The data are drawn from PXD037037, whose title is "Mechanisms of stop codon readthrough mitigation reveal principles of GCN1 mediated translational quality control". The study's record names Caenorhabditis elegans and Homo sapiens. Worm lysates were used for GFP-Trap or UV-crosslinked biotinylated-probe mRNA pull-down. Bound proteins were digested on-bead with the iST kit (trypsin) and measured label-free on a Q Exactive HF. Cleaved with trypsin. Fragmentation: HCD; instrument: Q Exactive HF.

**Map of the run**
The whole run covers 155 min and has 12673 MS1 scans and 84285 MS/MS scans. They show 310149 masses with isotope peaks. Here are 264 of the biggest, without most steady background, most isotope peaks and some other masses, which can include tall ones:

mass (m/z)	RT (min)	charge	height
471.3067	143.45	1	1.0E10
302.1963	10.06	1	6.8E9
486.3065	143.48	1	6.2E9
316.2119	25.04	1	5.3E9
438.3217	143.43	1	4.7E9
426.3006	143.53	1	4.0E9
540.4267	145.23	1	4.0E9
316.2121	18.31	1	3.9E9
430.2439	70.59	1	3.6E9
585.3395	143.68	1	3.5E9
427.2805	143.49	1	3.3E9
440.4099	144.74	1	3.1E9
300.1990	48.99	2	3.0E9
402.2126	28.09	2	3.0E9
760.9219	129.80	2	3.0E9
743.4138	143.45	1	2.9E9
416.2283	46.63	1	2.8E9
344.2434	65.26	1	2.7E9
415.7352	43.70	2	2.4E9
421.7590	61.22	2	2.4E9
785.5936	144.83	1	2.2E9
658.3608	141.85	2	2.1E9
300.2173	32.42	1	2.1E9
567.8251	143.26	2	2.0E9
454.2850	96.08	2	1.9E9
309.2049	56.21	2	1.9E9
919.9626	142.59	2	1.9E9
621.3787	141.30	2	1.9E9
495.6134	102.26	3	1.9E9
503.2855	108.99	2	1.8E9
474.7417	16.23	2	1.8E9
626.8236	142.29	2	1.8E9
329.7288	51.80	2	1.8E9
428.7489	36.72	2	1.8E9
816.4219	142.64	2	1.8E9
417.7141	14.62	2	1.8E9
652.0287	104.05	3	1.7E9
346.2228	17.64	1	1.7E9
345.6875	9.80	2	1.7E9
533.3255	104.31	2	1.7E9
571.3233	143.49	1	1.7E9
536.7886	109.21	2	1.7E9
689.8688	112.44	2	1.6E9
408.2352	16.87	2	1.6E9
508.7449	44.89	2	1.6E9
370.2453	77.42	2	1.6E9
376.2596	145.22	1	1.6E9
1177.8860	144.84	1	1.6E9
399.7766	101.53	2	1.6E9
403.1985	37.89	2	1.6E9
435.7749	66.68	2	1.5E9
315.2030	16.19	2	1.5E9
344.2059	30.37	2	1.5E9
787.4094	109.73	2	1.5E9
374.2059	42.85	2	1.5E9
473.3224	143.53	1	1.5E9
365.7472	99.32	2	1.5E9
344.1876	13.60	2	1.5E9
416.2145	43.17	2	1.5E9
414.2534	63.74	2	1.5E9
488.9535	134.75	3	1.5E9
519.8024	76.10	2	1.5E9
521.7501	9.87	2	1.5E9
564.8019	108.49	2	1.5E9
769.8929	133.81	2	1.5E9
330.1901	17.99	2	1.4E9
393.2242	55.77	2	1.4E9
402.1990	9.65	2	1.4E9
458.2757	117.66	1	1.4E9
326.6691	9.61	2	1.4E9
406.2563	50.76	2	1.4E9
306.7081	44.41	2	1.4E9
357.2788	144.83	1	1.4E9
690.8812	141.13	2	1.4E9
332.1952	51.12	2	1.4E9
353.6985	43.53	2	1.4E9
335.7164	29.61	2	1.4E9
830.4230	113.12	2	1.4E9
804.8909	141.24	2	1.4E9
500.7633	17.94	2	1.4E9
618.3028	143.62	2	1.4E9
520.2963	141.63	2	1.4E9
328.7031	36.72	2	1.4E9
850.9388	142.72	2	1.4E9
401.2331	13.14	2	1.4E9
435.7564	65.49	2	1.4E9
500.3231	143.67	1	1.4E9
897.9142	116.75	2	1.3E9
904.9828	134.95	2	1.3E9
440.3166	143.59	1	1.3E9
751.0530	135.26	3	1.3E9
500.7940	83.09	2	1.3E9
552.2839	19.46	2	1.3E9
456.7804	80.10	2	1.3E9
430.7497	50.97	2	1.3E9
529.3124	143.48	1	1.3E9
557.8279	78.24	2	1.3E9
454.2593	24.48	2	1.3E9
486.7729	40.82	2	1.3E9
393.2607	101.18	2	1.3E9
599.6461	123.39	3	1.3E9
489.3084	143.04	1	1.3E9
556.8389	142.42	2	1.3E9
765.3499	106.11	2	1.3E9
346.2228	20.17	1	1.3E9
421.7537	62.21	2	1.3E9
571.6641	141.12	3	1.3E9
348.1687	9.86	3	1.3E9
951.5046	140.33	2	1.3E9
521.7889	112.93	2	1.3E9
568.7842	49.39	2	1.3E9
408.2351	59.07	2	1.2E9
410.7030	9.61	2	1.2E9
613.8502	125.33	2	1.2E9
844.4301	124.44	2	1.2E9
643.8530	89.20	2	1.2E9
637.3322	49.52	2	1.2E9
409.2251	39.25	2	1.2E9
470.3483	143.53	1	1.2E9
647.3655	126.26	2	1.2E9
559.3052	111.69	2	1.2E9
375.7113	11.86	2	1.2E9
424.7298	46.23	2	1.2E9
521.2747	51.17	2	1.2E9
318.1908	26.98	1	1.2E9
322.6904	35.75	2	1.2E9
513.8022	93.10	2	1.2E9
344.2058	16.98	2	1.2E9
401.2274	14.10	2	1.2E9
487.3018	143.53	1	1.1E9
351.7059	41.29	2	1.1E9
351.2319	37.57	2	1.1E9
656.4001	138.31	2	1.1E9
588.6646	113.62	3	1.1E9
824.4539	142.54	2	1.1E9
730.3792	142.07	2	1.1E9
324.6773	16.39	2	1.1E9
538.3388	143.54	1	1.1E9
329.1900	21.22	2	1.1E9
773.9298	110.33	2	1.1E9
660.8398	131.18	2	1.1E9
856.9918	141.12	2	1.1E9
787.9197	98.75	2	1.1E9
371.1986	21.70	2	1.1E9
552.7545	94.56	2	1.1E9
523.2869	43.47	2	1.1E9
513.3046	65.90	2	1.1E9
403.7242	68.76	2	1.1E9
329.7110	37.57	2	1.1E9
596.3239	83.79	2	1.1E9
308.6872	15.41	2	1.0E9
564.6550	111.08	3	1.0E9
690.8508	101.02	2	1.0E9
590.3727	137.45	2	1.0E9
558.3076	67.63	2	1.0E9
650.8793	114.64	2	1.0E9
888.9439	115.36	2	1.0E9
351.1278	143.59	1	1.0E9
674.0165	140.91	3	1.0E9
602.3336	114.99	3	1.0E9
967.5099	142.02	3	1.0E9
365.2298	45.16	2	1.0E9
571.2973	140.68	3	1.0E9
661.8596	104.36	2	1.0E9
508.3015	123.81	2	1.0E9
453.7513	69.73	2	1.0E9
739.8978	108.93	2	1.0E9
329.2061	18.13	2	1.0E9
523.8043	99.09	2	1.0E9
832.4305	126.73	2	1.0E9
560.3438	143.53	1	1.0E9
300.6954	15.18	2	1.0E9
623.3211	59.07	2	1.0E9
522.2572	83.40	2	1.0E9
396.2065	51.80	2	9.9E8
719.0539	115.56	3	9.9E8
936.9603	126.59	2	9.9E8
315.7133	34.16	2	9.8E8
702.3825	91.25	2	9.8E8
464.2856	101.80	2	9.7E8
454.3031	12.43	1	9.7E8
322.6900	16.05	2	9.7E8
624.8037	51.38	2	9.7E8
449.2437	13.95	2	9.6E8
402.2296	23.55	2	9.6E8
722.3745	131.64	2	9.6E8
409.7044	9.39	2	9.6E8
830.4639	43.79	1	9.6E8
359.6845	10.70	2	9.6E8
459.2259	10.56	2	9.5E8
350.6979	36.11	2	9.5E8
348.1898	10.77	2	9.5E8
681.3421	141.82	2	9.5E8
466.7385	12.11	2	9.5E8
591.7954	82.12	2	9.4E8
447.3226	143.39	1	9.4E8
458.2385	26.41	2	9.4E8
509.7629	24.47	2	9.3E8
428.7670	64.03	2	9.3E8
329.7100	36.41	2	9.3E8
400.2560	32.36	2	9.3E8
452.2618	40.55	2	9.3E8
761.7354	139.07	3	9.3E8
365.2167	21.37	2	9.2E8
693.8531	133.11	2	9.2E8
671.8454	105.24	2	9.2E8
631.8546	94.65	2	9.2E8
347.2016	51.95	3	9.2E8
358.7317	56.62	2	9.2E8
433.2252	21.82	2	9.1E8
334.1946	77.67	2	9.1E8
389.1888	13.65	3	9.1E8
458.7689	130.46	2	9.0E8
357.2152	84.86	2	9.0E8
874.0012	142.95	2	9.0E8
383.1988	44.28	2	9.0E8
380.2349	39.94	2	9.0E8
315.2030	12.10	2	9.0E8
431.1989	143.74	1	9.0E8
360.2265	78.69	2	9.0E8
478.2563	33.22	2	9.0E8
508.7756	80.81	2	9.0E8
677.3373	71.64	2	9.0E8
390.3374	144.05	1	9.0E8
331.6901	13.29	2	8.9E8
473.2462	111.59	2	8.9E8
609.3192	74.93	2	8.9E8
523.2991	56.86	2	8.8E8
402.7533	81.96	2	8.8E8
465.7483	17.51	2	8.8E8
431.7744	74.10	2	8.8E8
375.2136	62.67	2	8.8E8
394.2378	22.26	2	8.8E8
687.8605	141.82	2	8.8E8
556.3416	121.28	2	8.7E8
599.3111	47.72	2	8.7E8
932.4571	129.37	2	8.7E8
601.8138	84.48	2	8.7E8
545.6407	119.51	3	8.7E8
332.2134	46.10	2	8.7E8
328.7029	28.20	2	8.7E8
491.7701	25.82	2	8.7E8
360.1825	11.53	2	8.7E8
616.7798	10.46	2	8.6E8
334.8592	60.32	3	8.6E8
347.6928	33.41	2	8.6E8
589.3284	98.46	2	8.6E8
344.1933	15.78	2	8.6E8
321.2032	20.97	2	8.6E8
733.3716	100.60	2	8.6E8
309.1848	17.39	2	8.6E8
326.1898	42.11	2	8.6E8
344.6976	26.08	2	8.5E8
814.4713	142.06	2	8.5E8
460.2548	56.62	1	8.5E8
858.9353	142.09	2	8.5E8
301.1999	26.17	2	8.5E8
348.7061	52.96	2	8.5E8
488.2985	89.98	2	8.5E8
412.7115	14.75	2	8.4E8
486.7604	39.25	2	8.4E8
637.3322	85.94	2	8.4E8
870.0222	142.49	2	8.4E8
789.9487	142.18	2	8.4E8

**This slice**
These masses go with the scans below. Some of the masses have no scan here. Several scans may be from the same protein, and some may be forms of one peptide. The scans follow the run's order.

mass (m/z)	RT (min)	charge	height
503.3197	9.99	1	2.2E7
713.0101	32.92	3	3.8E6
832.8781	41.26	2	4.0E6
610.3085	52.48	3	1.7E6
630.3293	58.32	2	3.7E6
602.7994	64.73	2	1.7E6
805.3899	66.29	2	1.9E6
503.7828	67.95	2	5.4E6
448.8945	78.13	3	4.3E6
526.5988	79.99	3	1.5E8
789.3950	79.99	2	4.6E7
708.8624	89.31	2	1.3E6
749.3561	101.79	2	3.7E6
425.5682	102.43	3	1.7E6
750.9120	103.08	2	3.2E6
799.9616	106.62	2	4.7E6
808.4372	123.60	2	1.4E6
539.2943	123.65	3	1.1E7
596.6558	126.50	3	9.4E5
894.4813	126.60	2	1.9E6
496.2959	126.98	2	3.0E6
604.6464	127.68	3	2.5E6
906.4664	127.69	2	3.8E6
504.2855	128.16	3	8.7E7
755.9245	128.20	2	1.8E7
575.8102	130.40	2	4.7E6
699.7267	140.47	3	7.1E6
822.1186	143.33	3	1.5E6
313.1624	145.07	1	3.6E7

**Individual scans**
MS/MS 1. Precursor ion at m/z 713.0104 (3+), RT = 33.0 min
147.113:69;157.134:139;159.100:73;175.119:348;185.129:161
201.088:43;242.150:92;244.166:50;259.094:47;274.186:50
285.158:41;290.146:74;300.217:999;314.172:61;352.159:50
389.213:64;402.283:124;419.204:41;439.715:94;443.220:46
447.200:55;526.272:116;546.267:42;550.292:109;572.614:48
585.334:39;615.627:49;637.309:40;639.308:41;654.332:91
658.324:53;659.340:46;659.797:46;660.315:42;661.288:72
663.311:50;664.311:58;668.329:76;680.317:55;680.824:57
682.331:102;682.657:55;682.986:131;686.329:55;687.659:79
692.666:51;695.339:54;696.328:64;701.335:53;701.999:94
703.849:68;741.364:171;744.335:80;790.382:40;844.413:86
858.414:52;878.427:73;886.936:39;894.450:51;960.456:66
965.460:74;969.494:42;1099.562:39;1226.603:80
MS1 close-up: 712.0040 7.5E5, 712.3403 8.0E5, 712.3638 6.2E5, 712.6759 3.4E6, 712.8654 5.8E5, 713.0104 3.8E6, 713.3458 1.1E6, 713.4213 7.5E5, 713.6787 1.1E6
Sequence: LAEELRQEQEHSMHIER selected as M+2, 0.80; LAEELRQEQ(+0.98)EHSMHIER selected as M+1, 0.10
Either deamidation, or the instrument picked a heavier isotope.
From: Myosin-3 (myo-3, P12844)
Peak annotations under the best match: a2 = 157.13; y1 = 175.12; b2 = 185.13; b3 = 314.17; b4 = 443.22; y5-NH3 = 668.33; b11^2 = 682.33; y12^2 = 790.38; b8 = 969.49; b10 = 1226.60

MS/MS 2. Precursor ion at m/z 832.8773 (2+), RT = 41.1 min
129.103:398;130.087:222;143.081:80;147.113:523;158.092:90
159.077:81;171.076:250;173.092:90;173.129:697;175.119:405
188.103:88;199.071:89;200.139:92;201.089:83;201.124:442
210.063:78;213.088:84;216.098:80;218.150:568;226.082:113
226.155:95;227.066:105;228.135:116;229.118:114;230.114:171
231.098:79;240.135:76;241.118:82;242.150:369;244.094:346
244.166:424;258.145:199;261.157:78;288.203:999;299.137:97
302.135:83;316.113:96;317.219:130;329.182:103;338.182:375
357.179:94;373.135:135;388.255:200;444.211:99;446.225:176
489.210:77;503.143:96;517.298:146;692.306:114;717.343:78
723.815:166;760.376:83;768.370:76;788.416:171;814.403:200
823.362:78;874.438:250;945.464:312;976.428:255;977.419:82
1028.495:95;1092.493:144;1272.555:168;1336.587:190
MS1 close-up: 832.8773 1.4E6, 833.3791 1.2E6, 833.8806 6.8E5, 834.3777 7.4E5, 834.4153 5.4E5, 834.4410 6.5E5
Sequence: SLQDEM(+15.99)ANQDEAVAK, 0.99
From: Myosin-3 (myo-3, P12844)
Peak annotations: y1-H2O = 129.10; y1-NH3 = 130.09; y1 = 147.11; a2 = 173.13; y2-H2O = 200.14; b2 = 201.12; y2 = 218.15; internal-AVA = 242.15; internal-DEA = 316.11; y3 = 317.22; b3 = 329.18; internal-LQD = 357.18; internal-QDE = 373.14; y4 = 388.26; b4 = 444.21; y5 = 517.30; y13-H2O^2 = 723.82; y9 = 945.46; y10-CH4SO = 1028.50; y10 = 1092.49

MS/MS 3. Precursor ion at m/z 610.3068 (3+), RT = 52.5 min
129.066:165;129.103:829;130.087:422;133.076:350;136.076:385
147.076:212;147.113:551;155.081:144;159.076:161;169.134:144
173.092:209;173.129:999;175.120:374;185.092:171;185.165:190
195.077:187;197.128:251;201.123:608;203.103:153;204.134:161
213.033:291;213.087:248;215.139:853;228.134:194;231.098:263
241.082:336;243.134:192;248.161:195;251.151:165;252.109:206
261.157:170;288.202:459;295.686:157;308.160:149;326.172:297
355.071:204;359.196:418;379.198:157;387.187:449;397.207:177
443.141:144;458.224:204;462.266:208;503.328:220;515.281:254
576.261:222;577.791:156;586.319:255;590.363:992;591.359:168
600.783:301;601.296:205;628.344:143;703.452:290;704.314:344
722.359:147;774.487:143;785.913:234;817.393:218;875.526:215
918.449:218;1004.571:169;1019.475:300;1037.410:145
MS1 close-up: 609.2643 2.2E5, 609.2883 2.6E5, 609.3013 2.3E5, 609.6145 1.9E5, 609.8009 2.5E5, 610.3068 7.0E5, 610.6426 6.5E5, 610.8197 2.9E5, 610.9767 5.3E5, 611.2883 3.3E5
Sequence: EEDSLNHETAISSLRK, 0.99
From: Myosin-3 (myo-3, P12844)
Peak annotations: y1-H2O = 129.10; y1-NH3 = 130.09; y1 = 147.11; a2 = 231.10; b2-H2O = 241.08; y5^2 = 295.69; internal-AISS = 359.20; b4-H2O = 443.14; y4 = 503.33; y5 = 590.36; y11^2 = 628.34; y6 = 703.45; y7 = 774.49; y14^2 = 785.91; y8 = 875.53; y9 = 1004.57; b9-H2O = 1037.41

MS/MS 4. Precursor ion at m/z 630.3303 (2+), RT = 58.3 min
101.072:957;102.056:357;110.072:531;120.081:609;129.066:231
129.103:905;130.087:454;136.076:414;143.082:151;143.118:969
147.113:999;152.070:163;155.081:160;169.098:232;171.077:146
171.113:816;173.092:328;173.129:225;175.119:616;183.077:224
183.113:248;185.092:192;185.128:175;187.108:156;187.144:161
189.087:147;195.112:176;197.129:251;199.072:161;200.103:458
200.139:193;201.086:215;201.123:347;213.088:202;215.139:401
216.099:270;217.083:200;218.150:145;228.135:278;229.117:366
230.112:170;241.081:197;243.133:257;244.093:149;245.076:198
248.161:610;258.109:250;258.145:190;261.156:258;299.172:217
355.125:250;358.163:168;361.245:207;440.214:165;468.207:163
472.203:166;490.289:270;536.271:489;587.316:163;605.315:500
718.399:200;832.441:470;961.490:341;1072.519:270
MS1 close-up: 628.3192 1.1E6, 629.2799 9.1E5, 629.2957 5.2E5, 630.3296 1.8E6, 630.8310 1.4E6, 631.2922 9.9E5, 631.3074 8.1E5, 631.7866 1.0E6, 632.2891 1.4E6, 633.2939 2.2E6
Sequence: VAQENIDEITK, 0.99
From: Myosin-3 (myo-3, P12844)
Peak annotations: Imm-Q = 101.07; Imm-E = 102.06; y1-H2O = 129.10; y1-NH3 = 130.09; a2 = 143.12; y1 = 147.11; b2 = 171.11; y2 = 248.16; b3 = 299.17; internal-IDE = 358.16; y3 = 361.25; internal-ENID = 472.20; y4 = 490.29; y9-H2O^2 = 536.27; y5 = 605.32; y6 = 718.40; y7 = 832.44; y8 = 961.49; y9-NH3 = 1072.52

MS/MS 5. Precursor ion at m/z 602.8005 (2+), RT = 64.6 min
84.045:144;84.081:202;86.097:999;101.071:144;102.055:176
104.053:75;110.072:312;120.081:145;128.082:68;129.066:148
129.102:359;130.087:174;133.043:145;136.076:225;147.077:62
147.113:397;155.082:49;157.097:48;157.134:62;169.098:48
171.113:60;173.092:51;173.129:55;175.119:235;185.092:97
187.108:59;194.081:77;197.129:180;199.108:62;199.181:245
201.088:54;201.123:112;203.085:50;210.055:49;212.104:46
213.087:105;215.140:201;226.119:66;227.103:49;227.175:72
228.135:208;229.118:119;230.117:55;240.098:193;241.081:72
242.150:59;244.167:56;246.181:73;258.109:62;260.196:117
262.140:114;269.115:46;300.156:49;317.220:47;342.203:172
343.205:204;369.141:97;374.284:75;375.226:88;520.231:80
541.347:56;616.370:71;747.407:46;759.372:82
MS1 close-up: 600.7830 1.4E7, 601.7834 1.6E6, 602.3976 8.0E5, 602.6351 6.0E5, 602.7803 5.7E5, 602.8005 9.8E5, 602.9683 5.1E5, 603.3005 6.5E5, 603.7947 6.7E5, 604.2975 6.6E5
Sequence: EQEAMGELAVK, 0.99
From: Myosin-3 (myo-3, P12844)
Peak annotations: Imm-E-H2O = 84.05; Imm-K-NH3 = 84.08; Imm-L/I = 86.10; Imm-Q = 101.07; a1 = 102.06; Imm-M = 104.05; y1-H2O = 129.10; y1-NH3 = 130.09; y1 = 147.11; a2 = 230.12; b2-H2O = 240.10; b2-NH3 = 241.08; y2 = 246.18; b2 = 258.11; internal-GEL = 300.16; y3 = 317.22; b3-H2O = 369.14; y6 = 616.37; y7 = 747.41

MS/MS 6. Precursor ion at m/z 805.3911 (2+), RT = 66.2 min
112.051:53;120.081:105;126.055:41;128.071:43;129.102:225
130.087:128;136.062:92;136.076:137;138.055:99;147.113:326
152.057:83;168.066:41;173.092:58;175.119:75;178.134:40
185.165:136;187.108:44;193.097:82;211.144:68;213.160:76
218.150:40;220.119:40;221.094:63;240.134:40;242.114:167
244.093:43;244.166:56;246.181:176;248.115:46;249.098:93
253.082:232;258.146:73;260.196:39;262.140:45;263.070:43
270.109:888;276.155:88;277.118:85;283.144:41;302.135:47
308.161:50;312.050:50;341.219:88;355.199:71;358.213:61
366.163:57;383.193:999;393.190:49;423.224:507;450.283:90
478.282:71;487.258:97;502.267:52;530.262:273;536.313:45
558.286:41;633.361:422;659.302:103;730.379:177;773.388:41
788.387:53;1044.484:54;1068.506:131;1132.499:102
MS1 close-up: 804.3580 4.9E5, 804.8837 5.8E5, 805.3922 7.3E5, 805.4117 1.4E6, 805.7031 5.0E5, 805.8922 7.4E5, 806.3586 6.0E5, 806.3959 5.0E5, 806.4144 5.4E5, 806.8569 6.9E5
Sequence: LVQHP(+15.99)NSYFM(+15.99)DVK, 0.35
From: Small ribosomal subunit protein eS27 (rps-27, Q9TXP0), if the peptide is right
Peak annotations: Imm-F = 120.08; y1-H2O = 129.10; y1-NH3 = 130.09; Imm-Y = 136.08; y1 = 147.11; a2 = 185.17; b2 = 213.16; y2 = 246.18; b3 = 341.22; a4 = 450.28; b4 = 478.28; precursor-CH4SO^2 = 773.39; y9-CH4SO = 1068.51; y9 = 1132.50

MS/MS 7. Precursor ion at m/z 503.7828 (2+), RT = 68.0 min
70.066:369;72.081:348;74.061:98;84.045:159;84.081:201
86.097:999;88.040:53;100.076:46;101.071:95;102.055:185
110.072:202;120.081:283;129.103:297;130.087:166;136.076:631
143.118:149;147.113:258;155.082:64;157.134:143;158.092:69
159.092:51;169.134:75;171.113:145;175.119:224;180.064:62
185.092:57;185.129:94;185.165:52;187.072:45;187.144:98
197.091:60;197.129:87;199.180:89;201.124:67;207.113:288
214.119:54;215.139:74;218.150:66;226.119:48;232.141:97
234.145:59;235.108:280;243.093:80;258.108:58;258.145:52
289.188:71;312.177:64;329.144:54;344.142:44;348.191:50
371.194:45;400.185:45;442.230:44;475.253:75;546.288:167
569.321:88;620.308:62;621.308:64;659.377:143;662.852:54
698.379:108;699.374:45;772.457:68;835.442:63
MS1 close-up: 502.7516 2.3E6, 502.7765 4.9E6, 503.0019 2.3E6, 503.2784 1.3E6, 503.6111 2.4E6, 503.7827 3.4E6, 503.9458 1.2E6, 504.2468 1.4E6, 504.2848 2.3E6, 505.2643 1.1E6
Sequence: YAILAADAAK, 0.99
From: Myosin-3 (myo-3, P12844)
Peak annotations: Imm-K-NH3 = 84.08; Imm-L/I = 86.10; Imm-D = 88.04; y1-H2O = 129.10; y1-NH3 = 130.09; Imm-Y = 136.08; y1 = 147.11; y2-NH3 = 201.12; a2 = 207.11; y2 = 218.15; b2 = 235.11; internal-AAD = 258.11; y3 = 289.19; internal-AADA = 329.14; b3 = 348.19; internal-LAAD = 371.19; y5 = 475.25; y6 = 546.29; y7 = 659.38; y8 = 772.46

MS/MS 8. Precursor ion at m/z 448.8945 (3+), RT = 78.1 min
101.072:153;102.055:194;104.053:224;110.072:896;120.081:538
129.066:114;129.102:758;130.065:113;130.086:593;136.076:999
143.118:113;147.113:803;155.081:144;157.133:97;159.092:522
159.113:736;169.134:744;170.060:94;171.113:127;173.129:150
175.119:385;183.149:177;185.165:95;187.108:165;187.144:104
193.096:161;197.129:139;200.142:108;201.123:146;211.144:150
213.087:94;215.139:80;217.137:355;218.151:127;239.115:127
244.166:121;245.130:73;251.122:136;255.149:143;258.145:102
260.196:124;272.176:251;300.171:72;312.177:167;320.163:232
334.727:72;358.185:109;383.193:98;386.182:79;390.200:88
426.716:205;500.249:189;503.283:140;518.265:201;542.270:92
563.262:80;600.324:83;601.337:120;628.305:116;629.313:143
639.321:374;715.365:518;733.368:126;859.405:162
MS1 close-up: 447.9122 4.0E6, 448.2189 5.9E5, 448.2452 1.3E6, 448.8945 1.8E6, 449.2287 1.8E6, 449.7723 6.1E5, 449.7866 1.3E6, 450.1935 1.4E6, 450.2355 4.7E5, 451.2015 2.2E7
Sequence: LMFTHPDLNEK, 0.99
From: Oxysterol-binding protein (obr-4, O01686)
Peak annotations: Imm-E = 102.06; Imm-M = 104.05; Imm-H = 110.07; Imm-F = 120.08; y1-H2O = 129.10; y1-NH3 = 130.09; y1 = 147.11; a2 = 217.14; b2 = 245.13; y2-H2O = 258.15; y6^2 = 358.19; internal-FTH = 386.18; y3 = 390.20; y7^2 = 426.72; y4 = 503.28; y6 = 715.37

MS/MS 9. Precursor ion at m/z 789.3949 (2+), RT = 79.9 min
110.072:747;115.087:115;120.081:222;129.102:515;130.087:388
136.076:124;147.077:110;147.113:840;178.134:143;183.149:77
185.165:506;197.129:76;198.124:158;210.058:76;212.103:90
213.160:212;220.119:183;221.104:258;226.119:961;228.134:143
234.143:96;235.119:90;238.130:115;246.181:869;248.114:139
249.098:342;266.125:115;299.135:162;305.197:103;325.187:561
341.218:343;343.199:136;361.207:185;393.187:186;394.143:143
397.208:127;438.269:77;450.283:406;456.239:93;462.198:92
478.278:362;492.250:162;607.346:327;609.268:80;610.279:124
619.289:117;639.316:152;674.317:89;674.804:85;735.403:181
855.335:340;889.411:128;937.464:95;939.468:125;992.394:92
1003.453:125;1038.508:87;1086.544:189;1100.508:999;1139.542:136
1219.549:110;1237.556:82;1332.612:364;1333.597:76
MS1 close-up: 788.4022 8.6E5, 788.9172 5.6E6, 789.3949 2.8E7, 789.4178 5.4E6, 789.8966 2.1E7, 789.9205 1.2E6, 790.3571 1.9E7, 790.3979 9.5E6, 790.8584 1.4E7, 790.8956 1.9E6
Sequence: LVQHPNSYFMDVK, 0.99
From: Small ribosomal subunit protein eS27 (rps-27, Q9TXP0)
Peak annotations: Imm-H = 110.07; Imm-F = 120.08; y1-H2O = 129.10; y1-NH3 = 130.09; Imm-Y = 136.08; y1 = 147.11; a2 = 185.17; internal-PN = 212.10; b2 = 213.16; internal-VQ = 228.13; internal-HP = 235.12; internal-QH-CO = 238.13; y2 = 246.18; internal-QH = 266.13; internal-PNS = 299.14; b3 = 341.22; y3-H2O = 343.20; y3 = 361.21; y6-NH3^2 = 393.19; internal-FMD = 394.14; a4 = 450.28; internal-PNSY = 462.20; b4 = 478.28; y4 = 492.25; internal-PNSYF = 609.27; y10-H2O^2 = 610.28; y10^2 = 619.29; y5 = 639.32; y11-H2O^2 = 674.32; y11-NH3^2 = 674.80; y7 = 889.41; b8 = 939.47; y8 = 1003.45; b9 = 1086.54; y9 = 1100.51; y10-H2O = 1219.55; y10 = 1237.56; b11 = 1332.61

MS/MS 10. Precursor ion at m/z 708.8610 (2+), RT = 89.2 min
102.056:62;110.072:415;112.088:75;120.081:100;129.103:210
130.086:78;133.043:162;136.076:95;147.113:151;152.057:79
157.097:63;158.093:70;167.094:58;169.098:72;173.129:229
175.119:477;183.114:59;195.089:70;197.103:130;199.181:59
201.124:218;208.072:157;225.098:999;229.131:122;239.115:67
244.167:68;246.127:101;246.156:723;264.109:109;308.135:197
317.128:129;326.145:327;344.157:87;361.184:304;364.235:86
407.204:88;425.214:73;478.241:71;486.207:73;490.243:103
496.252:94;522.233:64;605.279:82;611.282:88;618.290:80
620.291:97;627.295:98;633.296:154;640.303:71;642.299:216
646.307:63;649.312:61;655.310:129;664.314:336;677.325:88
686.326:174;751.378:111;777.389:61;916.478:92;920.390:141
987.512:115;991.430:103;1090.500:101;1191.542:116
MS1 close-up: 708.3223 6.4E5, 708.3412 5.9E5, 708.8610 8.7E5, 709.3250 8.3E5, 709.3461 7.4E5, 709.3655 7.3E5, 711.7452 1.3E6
Sequence: GVC(+57.02)LAGVNDISSPK, 0.90
From: Calcineurin-like phosphoesterase domain-containing protein (CELE_T23G7.2, Q22704)
Peak annotations: a2 = 129.10; y1-NH3 = 130.09; Imm-C(cam) = 133.04; y1 = 147.11; b2 = 157.10; y2 = 244.17; b3 = 317.13; y9 = 916.48; y10 = 987.51

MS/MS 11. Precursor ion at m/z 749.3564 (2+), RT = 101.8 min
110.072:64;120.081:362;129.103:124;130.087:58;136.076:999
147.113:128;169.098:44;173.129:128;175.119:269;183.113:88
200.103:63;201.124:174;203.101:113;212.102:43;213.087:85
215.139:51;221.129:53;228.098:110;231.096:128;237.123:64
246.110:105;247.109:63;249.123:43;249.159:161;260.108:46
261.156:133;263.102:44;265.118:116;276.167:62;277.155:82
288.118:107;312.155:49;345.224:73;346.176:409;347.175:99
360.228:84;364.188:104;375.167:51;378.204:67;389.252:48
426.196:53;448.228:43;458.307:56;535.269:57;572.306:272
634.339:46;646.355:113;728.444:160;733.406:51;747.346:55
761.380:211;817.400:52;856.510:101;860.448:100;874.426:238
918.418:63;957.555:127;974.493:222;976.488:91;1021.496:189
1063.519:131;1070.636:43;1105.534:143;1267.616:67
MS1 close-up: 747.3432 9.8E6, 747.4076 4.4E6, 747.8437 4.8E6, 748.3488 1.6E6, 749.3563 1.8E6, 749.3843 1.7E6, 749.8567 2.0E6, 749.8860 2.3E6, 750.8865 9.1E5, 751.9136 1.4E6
Sequence: SGTFMNVDQELTR, 0.99
From: Multifunctional protein pyr-1 (pyr-1, Q18990)
Peak annotations: Imm-F = 120.08; y1 = 175.12; b3-H2O = 228.10; b3 = 246.11; y2 = 276.17; b4-H2O = 375.17; y3 = 389.25; y5 = 646.36; y6 = 761.38; y7 = 860.45; y8 = 974.49; y9 = 1105.53

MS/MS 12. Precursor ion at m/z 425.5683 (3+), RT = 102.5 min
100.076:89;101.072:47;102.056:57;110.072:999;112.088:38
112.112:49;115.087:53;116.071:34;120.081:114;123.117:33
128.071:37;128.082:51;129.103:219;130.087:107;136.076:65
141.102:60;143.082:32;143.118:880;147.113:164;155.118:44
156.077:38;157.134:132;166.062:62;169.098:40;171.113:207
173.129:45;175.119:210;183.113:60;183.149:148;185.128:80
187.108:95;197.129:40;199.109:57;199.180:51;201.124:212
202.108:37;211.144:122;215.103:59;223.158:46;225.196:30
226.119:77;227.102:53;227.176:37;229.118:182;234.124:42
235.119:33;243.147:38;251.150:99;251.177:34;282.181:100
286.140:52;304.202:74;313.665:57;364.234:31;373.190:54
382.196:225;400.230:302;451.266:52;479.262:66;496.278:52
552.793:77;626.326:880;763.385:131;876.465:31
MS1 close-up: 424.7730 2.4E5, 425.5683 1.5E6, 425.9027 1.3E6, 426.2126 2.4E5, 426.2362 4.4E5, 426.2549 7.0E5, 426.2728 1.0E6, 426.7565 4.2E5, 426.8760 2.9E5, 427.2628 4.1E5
Sequence: AVDLLHPEPQR, 0.99
From: Small ribosomal subunit protein eS27 (rps-27, Q9TXP0)
Peak annotations: Imm-Q = 101.07; Imm-E = 102.06; Imm-H = 110.07; Imm-R-NH3 = 112.09; a2 = 143.12; b2 = 171.11; y1 = 175.12; internal-VD-CO = 187.11; internal-PE-CO = 199.11; internal-LL-CO = 199.18; internal-DL-CO = 201.12; internal-VD = 215.10; internal-PQ = 226.12; internal-PE = 227.10; internal-LL = 227.18; internal-DL = 229.12; internal-HP = 235.12; internal-LH = 251.15; b3 = 286.14; y5^2 = 313.67; internal-LLH = 364.23; y6-H2O^2 = 373.19; y6^2 = 382.20; y3 = 400.23; internal-DLLH = 479.26; y9^2 = 552.79; y5 = 626.33; y6 = 763.39; y7 = 876.47

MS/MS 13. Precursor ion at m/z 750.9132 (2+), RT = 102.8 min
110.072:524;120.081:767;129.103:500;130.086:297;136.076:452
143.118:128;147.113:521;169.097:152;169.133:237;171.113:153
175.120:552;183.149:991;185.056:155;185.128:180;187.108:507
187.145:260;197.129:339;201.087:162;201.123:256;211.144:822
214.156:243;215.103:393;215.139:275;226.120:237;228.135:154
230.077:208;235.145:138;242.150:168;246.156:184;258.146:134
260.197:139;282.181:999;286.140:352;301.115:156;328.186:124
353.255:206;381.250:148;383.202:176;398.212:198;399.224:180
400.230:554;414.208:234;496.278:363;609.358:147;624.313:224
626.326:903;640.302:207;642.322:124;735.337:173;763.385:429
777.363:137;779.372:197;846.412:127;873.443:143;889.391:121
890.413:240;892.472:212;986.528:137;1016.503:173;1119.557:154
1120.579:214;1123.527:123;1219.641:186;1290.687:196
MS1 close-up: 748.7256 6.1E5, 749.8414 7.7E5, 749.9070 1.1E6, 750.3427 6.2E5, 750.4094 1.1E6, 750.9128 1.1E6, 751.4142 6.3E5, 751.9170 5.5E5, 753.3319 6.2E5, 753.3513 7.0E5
Sequence: PLAVDLLH(+15.99)PEPQR, 0.40; PLAVDLLHP(+15.99)EPQR, 0.15
Localization is not certain.
From: Small ribosomal subunit protein eS27 (rps-27, Q9TXP0), if the peptide is right
Peak annotations under the best match: Imm-H = 110.07; y1 = 175.12; a2 = 183.15; b2 = 211.14; b3 = 282.18; internal-AVD = 286.14; internal-VDL = 328.19; a4 = 353.26; b4 = 381.25; y3-NH3 = 383.20; internal-LAVD = 399.22; y3 = 400.23; b5 = 496.28; b6 = 609.36; y5 = 626.33; y6 = 779.37; y7 = 892.47; y9 = 1120.58; y10 = 1219.64; y11 = 1290.69

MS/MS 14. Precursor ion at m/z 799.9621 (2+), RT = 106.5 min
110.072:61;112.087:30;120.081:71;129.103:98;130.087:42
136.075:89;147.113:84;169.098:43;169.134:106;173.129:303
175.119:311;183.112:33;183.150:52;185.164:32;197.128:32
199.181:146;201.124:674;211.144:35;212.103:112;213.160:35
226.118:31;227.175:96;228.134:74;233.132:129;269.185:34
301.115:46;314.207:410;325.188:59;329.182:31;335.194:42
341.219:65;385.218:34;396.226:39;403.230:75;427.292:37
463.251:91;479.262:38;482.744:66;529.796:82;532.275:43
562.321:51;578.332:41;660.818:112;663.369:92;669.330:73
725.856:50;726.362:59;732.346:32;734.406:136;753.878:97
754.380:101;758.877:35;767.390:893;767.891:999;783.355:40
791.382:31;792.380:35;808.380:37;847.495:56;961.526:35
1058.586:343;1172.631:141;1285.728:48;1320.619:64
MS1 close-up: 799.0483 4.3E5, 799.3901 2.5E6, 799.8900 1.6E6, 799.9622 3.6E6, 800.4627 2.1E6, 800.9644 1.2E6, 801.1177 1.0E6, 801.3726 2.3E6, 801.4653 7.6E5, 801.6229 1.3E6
Sequence: TVLINPNIATVQTSK, 0.99
From: Multifunctional protein pyr-1 (pyr-1, Q18990)
Peak annotations: y1-H2O = 129.10; y1-NH3 = 130.09; y1 = 147.11; a2 = 173.13; b2-H2O = 183.11; b2 = 201.12; b3 = 314.21; internal-INP = 325.19; internal-TVQ = 329.18; y3 = 335.19; internal-LIN = 341.22; internal-PNIA = 396.23; b4 = 427.29; y4 = 463.25; y10^2 = 529.80; y5 = 562.32; y6 = 663.37; y7 = 734.41; y8 = 847.50; y9 = 961.53; y10 = 1058.59; y11 = 1172.63

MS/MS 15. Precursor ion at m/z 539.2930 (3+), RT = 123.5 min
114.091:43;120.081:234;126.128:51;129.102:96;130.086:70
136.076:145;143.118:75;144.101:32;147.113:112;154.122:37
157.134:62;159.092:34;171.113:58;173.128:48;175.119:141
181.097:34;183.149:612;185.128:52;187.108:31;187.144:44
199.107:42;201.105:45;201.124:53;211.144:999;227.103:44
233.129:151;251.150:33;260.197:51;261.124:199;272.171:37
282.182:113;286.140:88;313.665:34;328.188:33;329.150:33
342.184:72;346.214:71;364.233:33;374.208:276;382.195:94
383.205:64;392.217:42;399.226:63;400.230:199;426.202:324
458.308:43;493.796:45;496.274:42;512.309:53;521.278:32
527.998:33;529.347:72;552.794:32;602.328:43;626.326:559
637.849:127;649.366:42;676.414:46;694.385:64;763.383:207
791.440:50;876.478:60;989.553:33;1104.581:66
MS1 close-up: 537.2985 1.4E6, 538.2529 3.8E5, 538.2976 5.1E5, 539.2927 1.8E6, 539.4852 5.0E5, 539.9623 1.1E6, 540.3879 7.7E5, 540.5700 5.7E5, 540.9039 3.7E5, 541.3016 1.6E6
Relative to scan 12, this peptide measures about 341.17 Da heavier. Shared peaks include that scan's y1, y3, y5, y5^2, y6, y6^2 and y9^2.
Sequence: MPLAVDLLHPEPQR, 0.99
From: Small ribosomal subunit protein eS27 (rps-27, Q9TXP0)
Peak annotations: y1 = 175.12; a2 = 201.11; internal-PLA = 282.18; internal-AVD = 286.14; y5^2 = 313.67; internal-VDL = 328.19; b3 = 342.18; internal-LLH = 364.23; y6^2 = 382.20; y3-NH3 = 383.21; internal-LAVD = 399.23; y3 = 400.23; internal-PLAVD = 496.27; y9^2 = 552.79; y10^2 = 602.33; y5 = 626.33; y11^2 = 637.85; y12^2 = 694.39; y6 = 763.38; y8 = 989.55; y9 = 1104.58

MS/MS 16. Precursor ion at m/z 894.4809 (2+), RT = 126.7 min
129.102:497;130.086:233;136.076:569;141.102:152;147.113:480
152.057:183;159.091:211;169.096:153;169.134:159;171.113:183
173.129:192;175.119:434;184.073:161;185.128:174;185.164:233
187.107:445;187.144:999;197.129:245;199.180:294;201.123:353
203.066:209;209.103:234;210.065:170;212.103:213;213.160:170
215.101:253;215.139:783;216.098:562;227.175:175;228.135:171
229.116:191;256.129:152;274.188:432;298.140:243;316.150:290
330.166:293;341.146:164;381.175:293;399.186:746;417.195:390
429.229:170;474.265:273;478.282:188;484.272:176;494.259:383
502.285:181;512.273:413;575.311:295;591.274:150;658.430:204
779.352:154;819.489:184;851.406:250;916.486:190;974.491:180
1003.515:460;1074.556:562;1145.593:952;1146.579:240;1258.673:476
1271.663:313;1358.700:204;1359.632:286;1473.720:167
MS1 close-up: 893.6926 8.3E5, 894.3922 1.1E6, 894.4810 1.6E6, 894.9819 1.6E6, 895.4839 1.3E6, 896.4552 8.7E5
Sequence: TIDSLIAASNNLTNNVK, 0.99
From: Oxysterol-binding protein (obr-4, O01686)
Peak annotations: y1-H2O = 129.10; y1-NH3 = 130.09; y1 = 147.11; a2 = 187.14; b2-H2O = 197.13; b2 = 215.14; internal-IDS-H2O = 298.14; internal-IDS = 316.15; b3 = 330.17; b4-H2O = 399.19; b4 = 417.20; y4 = 474.27; b5-H2O = 512.27; y5 = 575.31; y8 = 916.49; y9 = 1003.52; y10 = 1074.56; y11 = 1145.59; y12 = 1258.67

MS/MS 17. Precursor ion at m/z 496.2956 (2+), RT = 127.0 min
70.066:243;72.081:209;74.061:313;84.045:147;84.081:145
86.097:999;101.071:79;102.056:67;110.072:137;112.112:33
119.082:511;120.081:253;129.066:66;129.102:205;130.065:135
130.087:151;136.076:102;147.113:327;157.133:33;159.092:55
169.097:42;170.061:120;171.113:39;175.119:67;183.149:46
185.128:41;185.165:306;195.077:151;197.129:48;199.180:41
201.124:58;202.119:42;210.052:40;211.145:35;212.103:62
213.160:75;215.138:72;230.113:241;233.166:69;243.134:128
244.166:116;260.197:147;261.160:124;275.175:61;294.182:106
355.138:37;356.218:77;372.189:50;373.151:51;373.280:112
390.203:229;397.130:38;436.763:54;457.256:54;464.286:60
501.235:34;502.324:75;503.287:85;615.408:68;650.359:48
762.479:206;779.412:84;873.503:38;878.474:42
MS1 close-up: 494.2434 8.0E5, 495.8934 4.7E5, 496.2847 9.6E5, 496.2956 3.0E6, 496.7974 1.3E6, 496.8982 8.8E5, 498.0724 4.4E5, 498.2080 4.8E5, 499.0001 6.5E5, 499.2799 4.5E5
Sequence: TQFLELLK, 0.98
From: NAD(P)-binding domain-containing protein (rml-5, Q95XM5)
Peak annotations: a1 = 74.06; Imm-E-H2O = 84.05; Imm-K-NH3 = 84.08; Imm-L/I = 86.10; Imm-Q = 101.07; Imm-E = 102.06; Imm-F = 120.08; y1-H2O = 129.10; y1-NH3 = 130.09; y1 = 147.11; a2 = 202.12; b2-H2O = 212.10; b2 = 230.11; y2 = 260.20; internal-LEL = 356.22; y3 = 373.28; internal-FLE = 390.20; y7-H2O^2 = 436.76; y4 = 502.32; internal-FLEL = 503.29; y5 = 615.41; y6 = 762.48; y7-NH3 = 873.50

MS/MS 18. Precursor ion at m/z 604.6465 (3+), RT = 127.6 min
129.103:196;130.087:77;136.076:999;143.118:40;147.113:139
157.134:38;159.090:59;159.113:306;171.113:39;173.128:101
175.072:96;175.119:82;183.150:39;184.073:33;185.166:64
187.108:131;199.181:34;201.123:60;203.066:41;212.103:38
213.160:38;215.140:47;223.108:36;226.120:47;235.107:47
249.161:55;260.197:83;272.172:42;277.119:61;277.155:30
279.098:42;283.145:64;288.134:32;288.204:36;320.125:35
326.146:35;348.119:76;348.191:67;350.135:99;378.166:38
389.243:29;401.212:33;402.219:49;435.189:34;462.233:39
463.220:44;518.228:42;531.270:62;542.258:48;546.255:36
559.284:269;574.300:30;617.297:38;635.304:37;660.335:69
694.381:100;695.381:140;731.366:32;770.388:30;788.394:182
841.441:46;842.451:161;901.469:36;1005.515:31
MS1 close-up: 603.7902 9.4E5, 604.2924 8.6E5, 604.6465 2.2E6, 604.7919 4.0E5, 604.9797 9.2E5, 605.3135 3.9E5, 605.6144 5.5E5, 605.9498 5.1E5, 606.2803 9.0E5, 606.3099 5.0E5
Sequence: SVVDYALYIGATPNNSK, 0.99
From: Multifunctional protein pyr-1 (pyr-1, Q18990)
Peak annotations: y1-H2O = 129.10; y1-NH3 = 130.09; Imm-Y = 136.08; internal-IG-CO = 143.12; y1 = 147.11; a2 = 159.11; internal-IG = 171.11; b2 = 187.11; internal-PN = 212.10; y4-NH3^2 = 223.11; internal-YA = 235.11; internal-LY-CO = 249.16; internal-LY = 277.16; internal-DY = 279.10; internal-PNN = 326.15; y3 = 348.19; internal-DYA = 350.14; internal-VDY = 378.17; y4 = 462.23; internal-DYAL = 463.22; y5-NH3 = 542.26; b5-H2O = 546.26; y5 = 559.28; b6-H2O = 617.30; b6 = 635.30; y6 = 660.34; y7 = 731.37; y8-H2O = 770.39; y8 = 788.39; y9 = 901.47

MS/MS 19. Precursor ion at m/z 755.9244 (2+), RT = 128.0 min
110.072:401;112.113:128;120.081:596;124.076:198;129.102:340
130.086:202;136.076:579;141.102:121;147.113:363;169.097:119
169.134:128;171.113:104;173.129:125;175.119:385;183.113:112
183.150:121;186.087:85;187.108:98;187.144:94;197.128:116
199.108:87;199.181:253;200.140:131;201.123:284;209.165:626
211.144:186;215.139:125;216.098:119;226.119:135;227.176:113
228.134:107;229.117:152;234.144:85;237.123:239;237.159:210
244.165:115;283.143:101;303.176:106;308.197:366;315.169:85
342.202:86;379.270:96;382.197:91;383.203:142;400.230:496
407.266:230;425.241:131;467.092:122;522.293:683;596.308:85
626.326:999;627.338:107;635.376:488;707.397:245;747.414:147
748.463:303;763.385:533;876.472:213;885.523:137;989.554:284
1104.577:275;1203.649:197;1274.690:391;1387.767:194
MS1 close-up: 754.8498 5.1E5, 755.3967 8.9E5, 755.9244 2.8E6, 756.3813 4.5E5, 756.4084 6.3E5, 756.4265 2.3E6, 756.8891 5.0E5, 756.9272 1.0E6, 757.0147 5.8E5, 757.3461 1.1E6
Against scan 15, this peptide measures about 105.02 Da lighter. The peaks in common include scan 15's y1, y3, y5, y6, y6^2, y8 and y9. Shifted by that mass: scan 15's b3 to 237.16 (b2 here).
Sequence: (+26.02)-PLAVDLLHPEPQR, 0.85
From: Small ribosomal subunit protein eS27 (rps-27, Q9TXP0)
Peak annotations: Imm-H = 110.07; b1 = 124.08; internal-AV = 171.11; y1 = 175.12; internal-LL-CO = 199.18; internal-DL-CO = 201.12; a2 = 209.17; internal-PQ = 226.12; internal-LL = 227.18; internal-DL = 229.12; b2 = 237.16; y2 = 303.18; b3 = 308.20; internal-DLL = 342.20; a4 = 379.27; y6^2 = 382.20; y3-NH3 = 383.20; y3 = 400.23; b4 = 407.27; b5 = 522.29; y5 = 626.33; b6 = 635.38; precursor-NH3^2 = 747.41; b7 = 748.46; y6 = 763.39; y7 = 876.47; b8 = 885.52; y8 = 989.55; y9 = 1104.58; y10 = 1203.65; y11 = 1274.69; y12 = 1387.77

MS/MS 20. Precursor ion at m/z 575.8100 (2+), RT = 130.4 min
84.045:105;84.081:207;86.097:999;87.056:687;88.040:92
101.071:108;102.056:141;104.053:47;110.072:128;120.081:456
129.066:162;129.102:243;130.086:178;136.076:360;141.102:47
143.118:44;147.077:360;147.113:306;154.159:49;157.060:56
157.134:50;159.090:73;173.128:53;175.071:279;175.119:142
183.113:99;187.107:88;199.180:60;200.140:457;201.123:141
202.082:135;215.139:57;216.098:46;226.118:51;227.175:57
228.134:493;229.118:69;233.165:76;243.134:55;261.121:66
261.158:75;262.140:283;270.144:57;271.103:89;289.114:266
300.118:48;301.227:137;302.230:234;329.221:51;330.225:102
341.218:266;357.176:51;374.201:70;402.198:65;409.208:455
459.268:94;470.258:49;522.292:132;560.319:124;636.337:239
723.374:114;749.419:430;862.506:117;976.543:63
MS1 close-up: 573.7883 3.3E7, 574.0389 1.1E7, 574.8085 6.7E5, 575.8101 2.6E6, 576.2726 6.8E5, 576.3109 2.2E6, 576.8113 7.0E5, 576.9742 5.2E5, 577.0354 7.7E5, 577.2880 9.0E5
Sequence: SSNILNIFDK, 0.99
From: Uncharacterized protein C13G5.2 (C13G5.2, P34327)
Peak annotations: Imm-K-NH3 = 84.08; Imm-L/I = 86.10; Imm-N = 87.06; Imm-D = 88.04; Imm-F = 120.08; y1-H2O = 129.10; y1-NH3 = 130.09; a2 = 147.08; y1 = 147.11; b2-H2O = 157.06; b2 = 175.07; internal-IL-CO = 199.18; internal-NI-CO = 200.14; internal-SN = 202.08; internal-IL = 227.18; internal-NI = 228.13; internal-IF-CO = 233.17; a3 = 261.12; internal-IF = 261.16; y2 = 262.14; b3-H2O = 271.10; b3 = 289.11; internal-NIL = 341.22; a4 = 374.20; b4 = 402.20; y3 = 409.21; y4 = 522.29; y5 = 636.34; y6 = 749.42; y7 = 862.51; y8 = 976.54

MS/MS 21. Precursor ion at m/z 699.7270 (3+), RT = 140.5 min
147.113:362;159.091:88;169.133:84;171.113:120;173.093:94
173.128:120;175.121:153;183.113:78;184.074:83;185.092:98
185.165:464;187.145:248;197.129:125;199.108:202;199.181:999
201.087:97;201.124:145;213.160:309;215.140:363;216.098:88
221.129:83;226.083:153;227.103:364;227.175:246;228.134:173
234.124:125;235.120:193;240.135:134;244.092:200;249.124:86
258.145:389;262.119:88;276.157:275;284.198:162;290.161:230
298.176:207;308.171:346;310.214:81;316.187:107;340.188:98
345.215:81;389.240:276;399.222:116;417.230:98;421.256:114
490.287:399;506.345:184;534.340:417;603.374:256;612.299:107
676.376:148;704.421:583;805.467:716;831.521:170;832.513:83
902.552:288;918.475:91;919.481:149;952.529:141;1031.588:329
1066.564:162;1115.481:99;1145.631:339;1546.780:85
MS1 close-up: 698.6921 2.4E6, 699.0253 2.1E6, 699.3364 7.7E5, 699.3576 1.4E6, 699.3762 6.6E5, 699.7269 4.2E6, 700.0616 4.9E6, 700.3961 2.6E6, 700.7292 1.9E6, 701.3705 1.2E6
Sequence: LIGIHPTVAENFTTLTLEK, 0.99
From: Thioredoxin reductase 1 (trxr-1, Q17745)
Peak annotations: y1 = 147.11; internal-IG = 171.11; internal-AE-CO = 173.09; internal-TV-CO = 173.13; internal-TV-H2O = 183.11; internal-TL-CO = 187.15; internal-TL-H2O = 197.13; internal-PT = 199.11; a2 = 199.18; internal-AE = 201.09; internal-TV = 201.12; internal-TL = 215.14; internal-EN-CO = 216.10; internal-FT-CO = 221.13; internal-EN-H2O = 226.08; b2 = 227.18; internal-NF-CO = 234.12; internal-HP = 235.12; internal-EN = 244.09; internal-FT = 249.12; y2-H2O = 258.15; internal-NF = 262.12; y2 = 276.16; b3 = 284.20; internal-PTV = 298.18; internal-GIH = 308.17; internal-TTL = 316.19; y3 = 389.24; internal-IGIH = 421.26; y4 = 490.29; a5 = 506.35; b5 = 534.34; y5 = 603.37; internal-PTVAEN = 612.30; y6 = 704.42; y7 = 805.47; b8 = 831.52; b9 = 902.55; y8 = 952.53; b10 = 1031.59; y9 = 1066.56; b11 = 1145.63; y14-NH3 = 1546.78

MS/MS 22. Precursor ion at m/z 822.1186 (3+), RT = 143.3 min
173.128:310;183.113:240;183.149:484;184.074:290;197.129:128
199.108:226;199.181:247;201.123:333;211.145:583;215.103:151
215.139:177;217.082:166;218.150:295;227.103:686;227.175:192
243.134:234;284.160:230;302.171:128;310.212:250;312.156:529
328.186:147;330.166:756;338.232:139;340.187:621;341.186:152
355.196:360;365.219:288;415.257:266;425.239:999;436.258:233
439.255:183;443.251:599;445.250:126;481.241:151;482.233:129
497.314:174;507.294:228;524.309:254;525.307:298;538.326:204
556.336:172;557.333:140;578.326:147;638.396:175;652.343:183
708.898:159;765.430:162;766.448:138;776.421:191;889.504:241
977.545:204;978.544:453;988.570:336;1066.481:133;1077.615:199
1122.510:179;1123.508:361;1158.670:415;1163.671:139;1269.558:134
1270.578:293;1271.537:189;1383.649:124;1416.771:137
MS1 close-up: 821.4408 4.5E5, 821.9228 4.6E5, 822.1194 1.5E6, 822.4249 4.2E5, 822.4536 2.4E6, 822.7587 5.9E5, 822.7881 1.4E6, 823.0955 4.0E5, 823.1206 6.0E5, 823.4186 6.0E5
Sequence: IPPGFPGVEYMLPLLLTAVHDGK, 0.40
From: Multifunctional protein pyr-1 (pyr-1, Q18990), if the peptide is right
Peak annotations: a2 = 183.15; b2 = 211.15; b4 = 365.22; y10-NH3^2 = 525.31; b8 = 765.43; y11 = 1163.67

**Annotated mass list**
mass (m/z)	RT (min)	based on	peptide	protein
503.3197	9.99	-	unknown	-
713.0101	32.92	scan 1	LAEELRQEQEHSMHIER selected as M+2 (uncertain)	myo-3
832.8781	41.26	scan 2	SLQDEM(+15.99)ANQDEAVAK	myo-3
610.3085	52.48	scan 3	EEDSLNHETAISSLRK	myo-3
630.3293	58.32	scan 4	VAQENIDEITK	myo-3
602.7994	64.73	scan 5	EQEAMGELAVK	myo-3
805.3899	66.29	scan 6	LVQHP(+15.99)NSYFM(+15.99)DVK (only a guess)	rps-27, if the peptide is right
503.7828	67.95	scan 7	YAILAADAAK	myo-3
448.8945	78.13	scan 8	LMFTHPDLNEK	obr-4
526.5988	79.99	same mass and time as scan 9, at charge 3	LVQHPNSYFMDVK	rps-27
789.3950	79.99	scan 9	LVQHPNSYFMDVK	rps-27
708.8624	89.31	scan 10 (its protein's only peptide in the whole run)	GVC(+57.02)LAGVNDISSPK	Calcineurin-like phosphoesterase domain-containing protein (Q22704) (rests on one peptide)
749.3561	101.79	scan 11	SGTFMNVDQELTR	pyr-1
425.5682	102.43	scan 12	AVDLLHPEPQR	rps-27
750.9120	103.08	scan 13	PLAVDLLH(+15.99)PEPQR (only a guess)	rps-27, if the peptide is right
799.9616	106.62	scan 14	TVLINPNIATVQTSK	pyr-1
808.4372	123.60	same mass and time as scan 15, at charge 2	MPLAVDLLHPEPQR	rps-27
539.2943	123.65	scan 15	MPLAVDLLHPEPQR	rps-27
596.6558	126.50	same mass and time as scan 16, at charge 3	TIDSLIAASNNLTNNVK	obr-4
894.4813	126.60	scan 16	TIDSLIAASNNLTNNVK	obr-4
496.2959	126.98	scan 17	TQFLELLK	rml-5
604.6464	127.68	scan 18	SVVDYALYIGATPNNSK	pyr-1
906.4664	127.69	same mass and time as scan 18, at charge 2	SVVDYALYIGATPNNSK	pyr-1
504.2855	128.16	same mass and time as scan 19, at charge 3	(+26.02)-PLAVDLLHPEPQR	rps-27
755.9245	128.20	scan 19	(+26.02)-PLAVDLLHPEPQR	rps-27
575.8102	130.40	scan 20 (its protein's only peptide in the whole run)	SSNILNIFDK	C13G5.2 (rests on one peptide)
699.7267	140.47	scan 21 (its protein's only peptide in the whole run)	LIGIHPTVAENFTTLTLEK	trxr-1 (rests on one peptide)
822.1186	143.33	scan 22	IPPGFPGVEYMLPLLLTAVHDGK (only a guess)	pyr-1, if the peptide is right
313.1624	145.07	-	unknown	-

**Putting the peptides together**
- Scans 1, 2, 3, 4, 5 and 7: 6 peptides of Myosin-3 (myo-3, P12844). These scans cover residues 734-743, 858-868, 990-1004, 1074-1084, 1192-1207 and 1778-1794 of its 1969 residues.
- Scans 8 and 16: 2 peptides of Oxysterol-binding protein (obr-4, O01686). These scans cover residues 148-164 and 186-196 of its 676 residues.
- Scans 9, 12, 15 and 19: 4 peptides of Small ribosomal subunit protein eS27 (rps-27, Q9TXP0). These scans cover residues 1-14 and 24-36 of its 83 residues. Scans 6 and 13 may belong here too.
- Scans 11, 14 and 18: 3 peptides of Multifunctional protein pyr-1 (pyr-1, Q18990). These scans cover residues 365-377, 427-441 and 1539-1555 of its 2198 residues. Scan 22 may belong here too.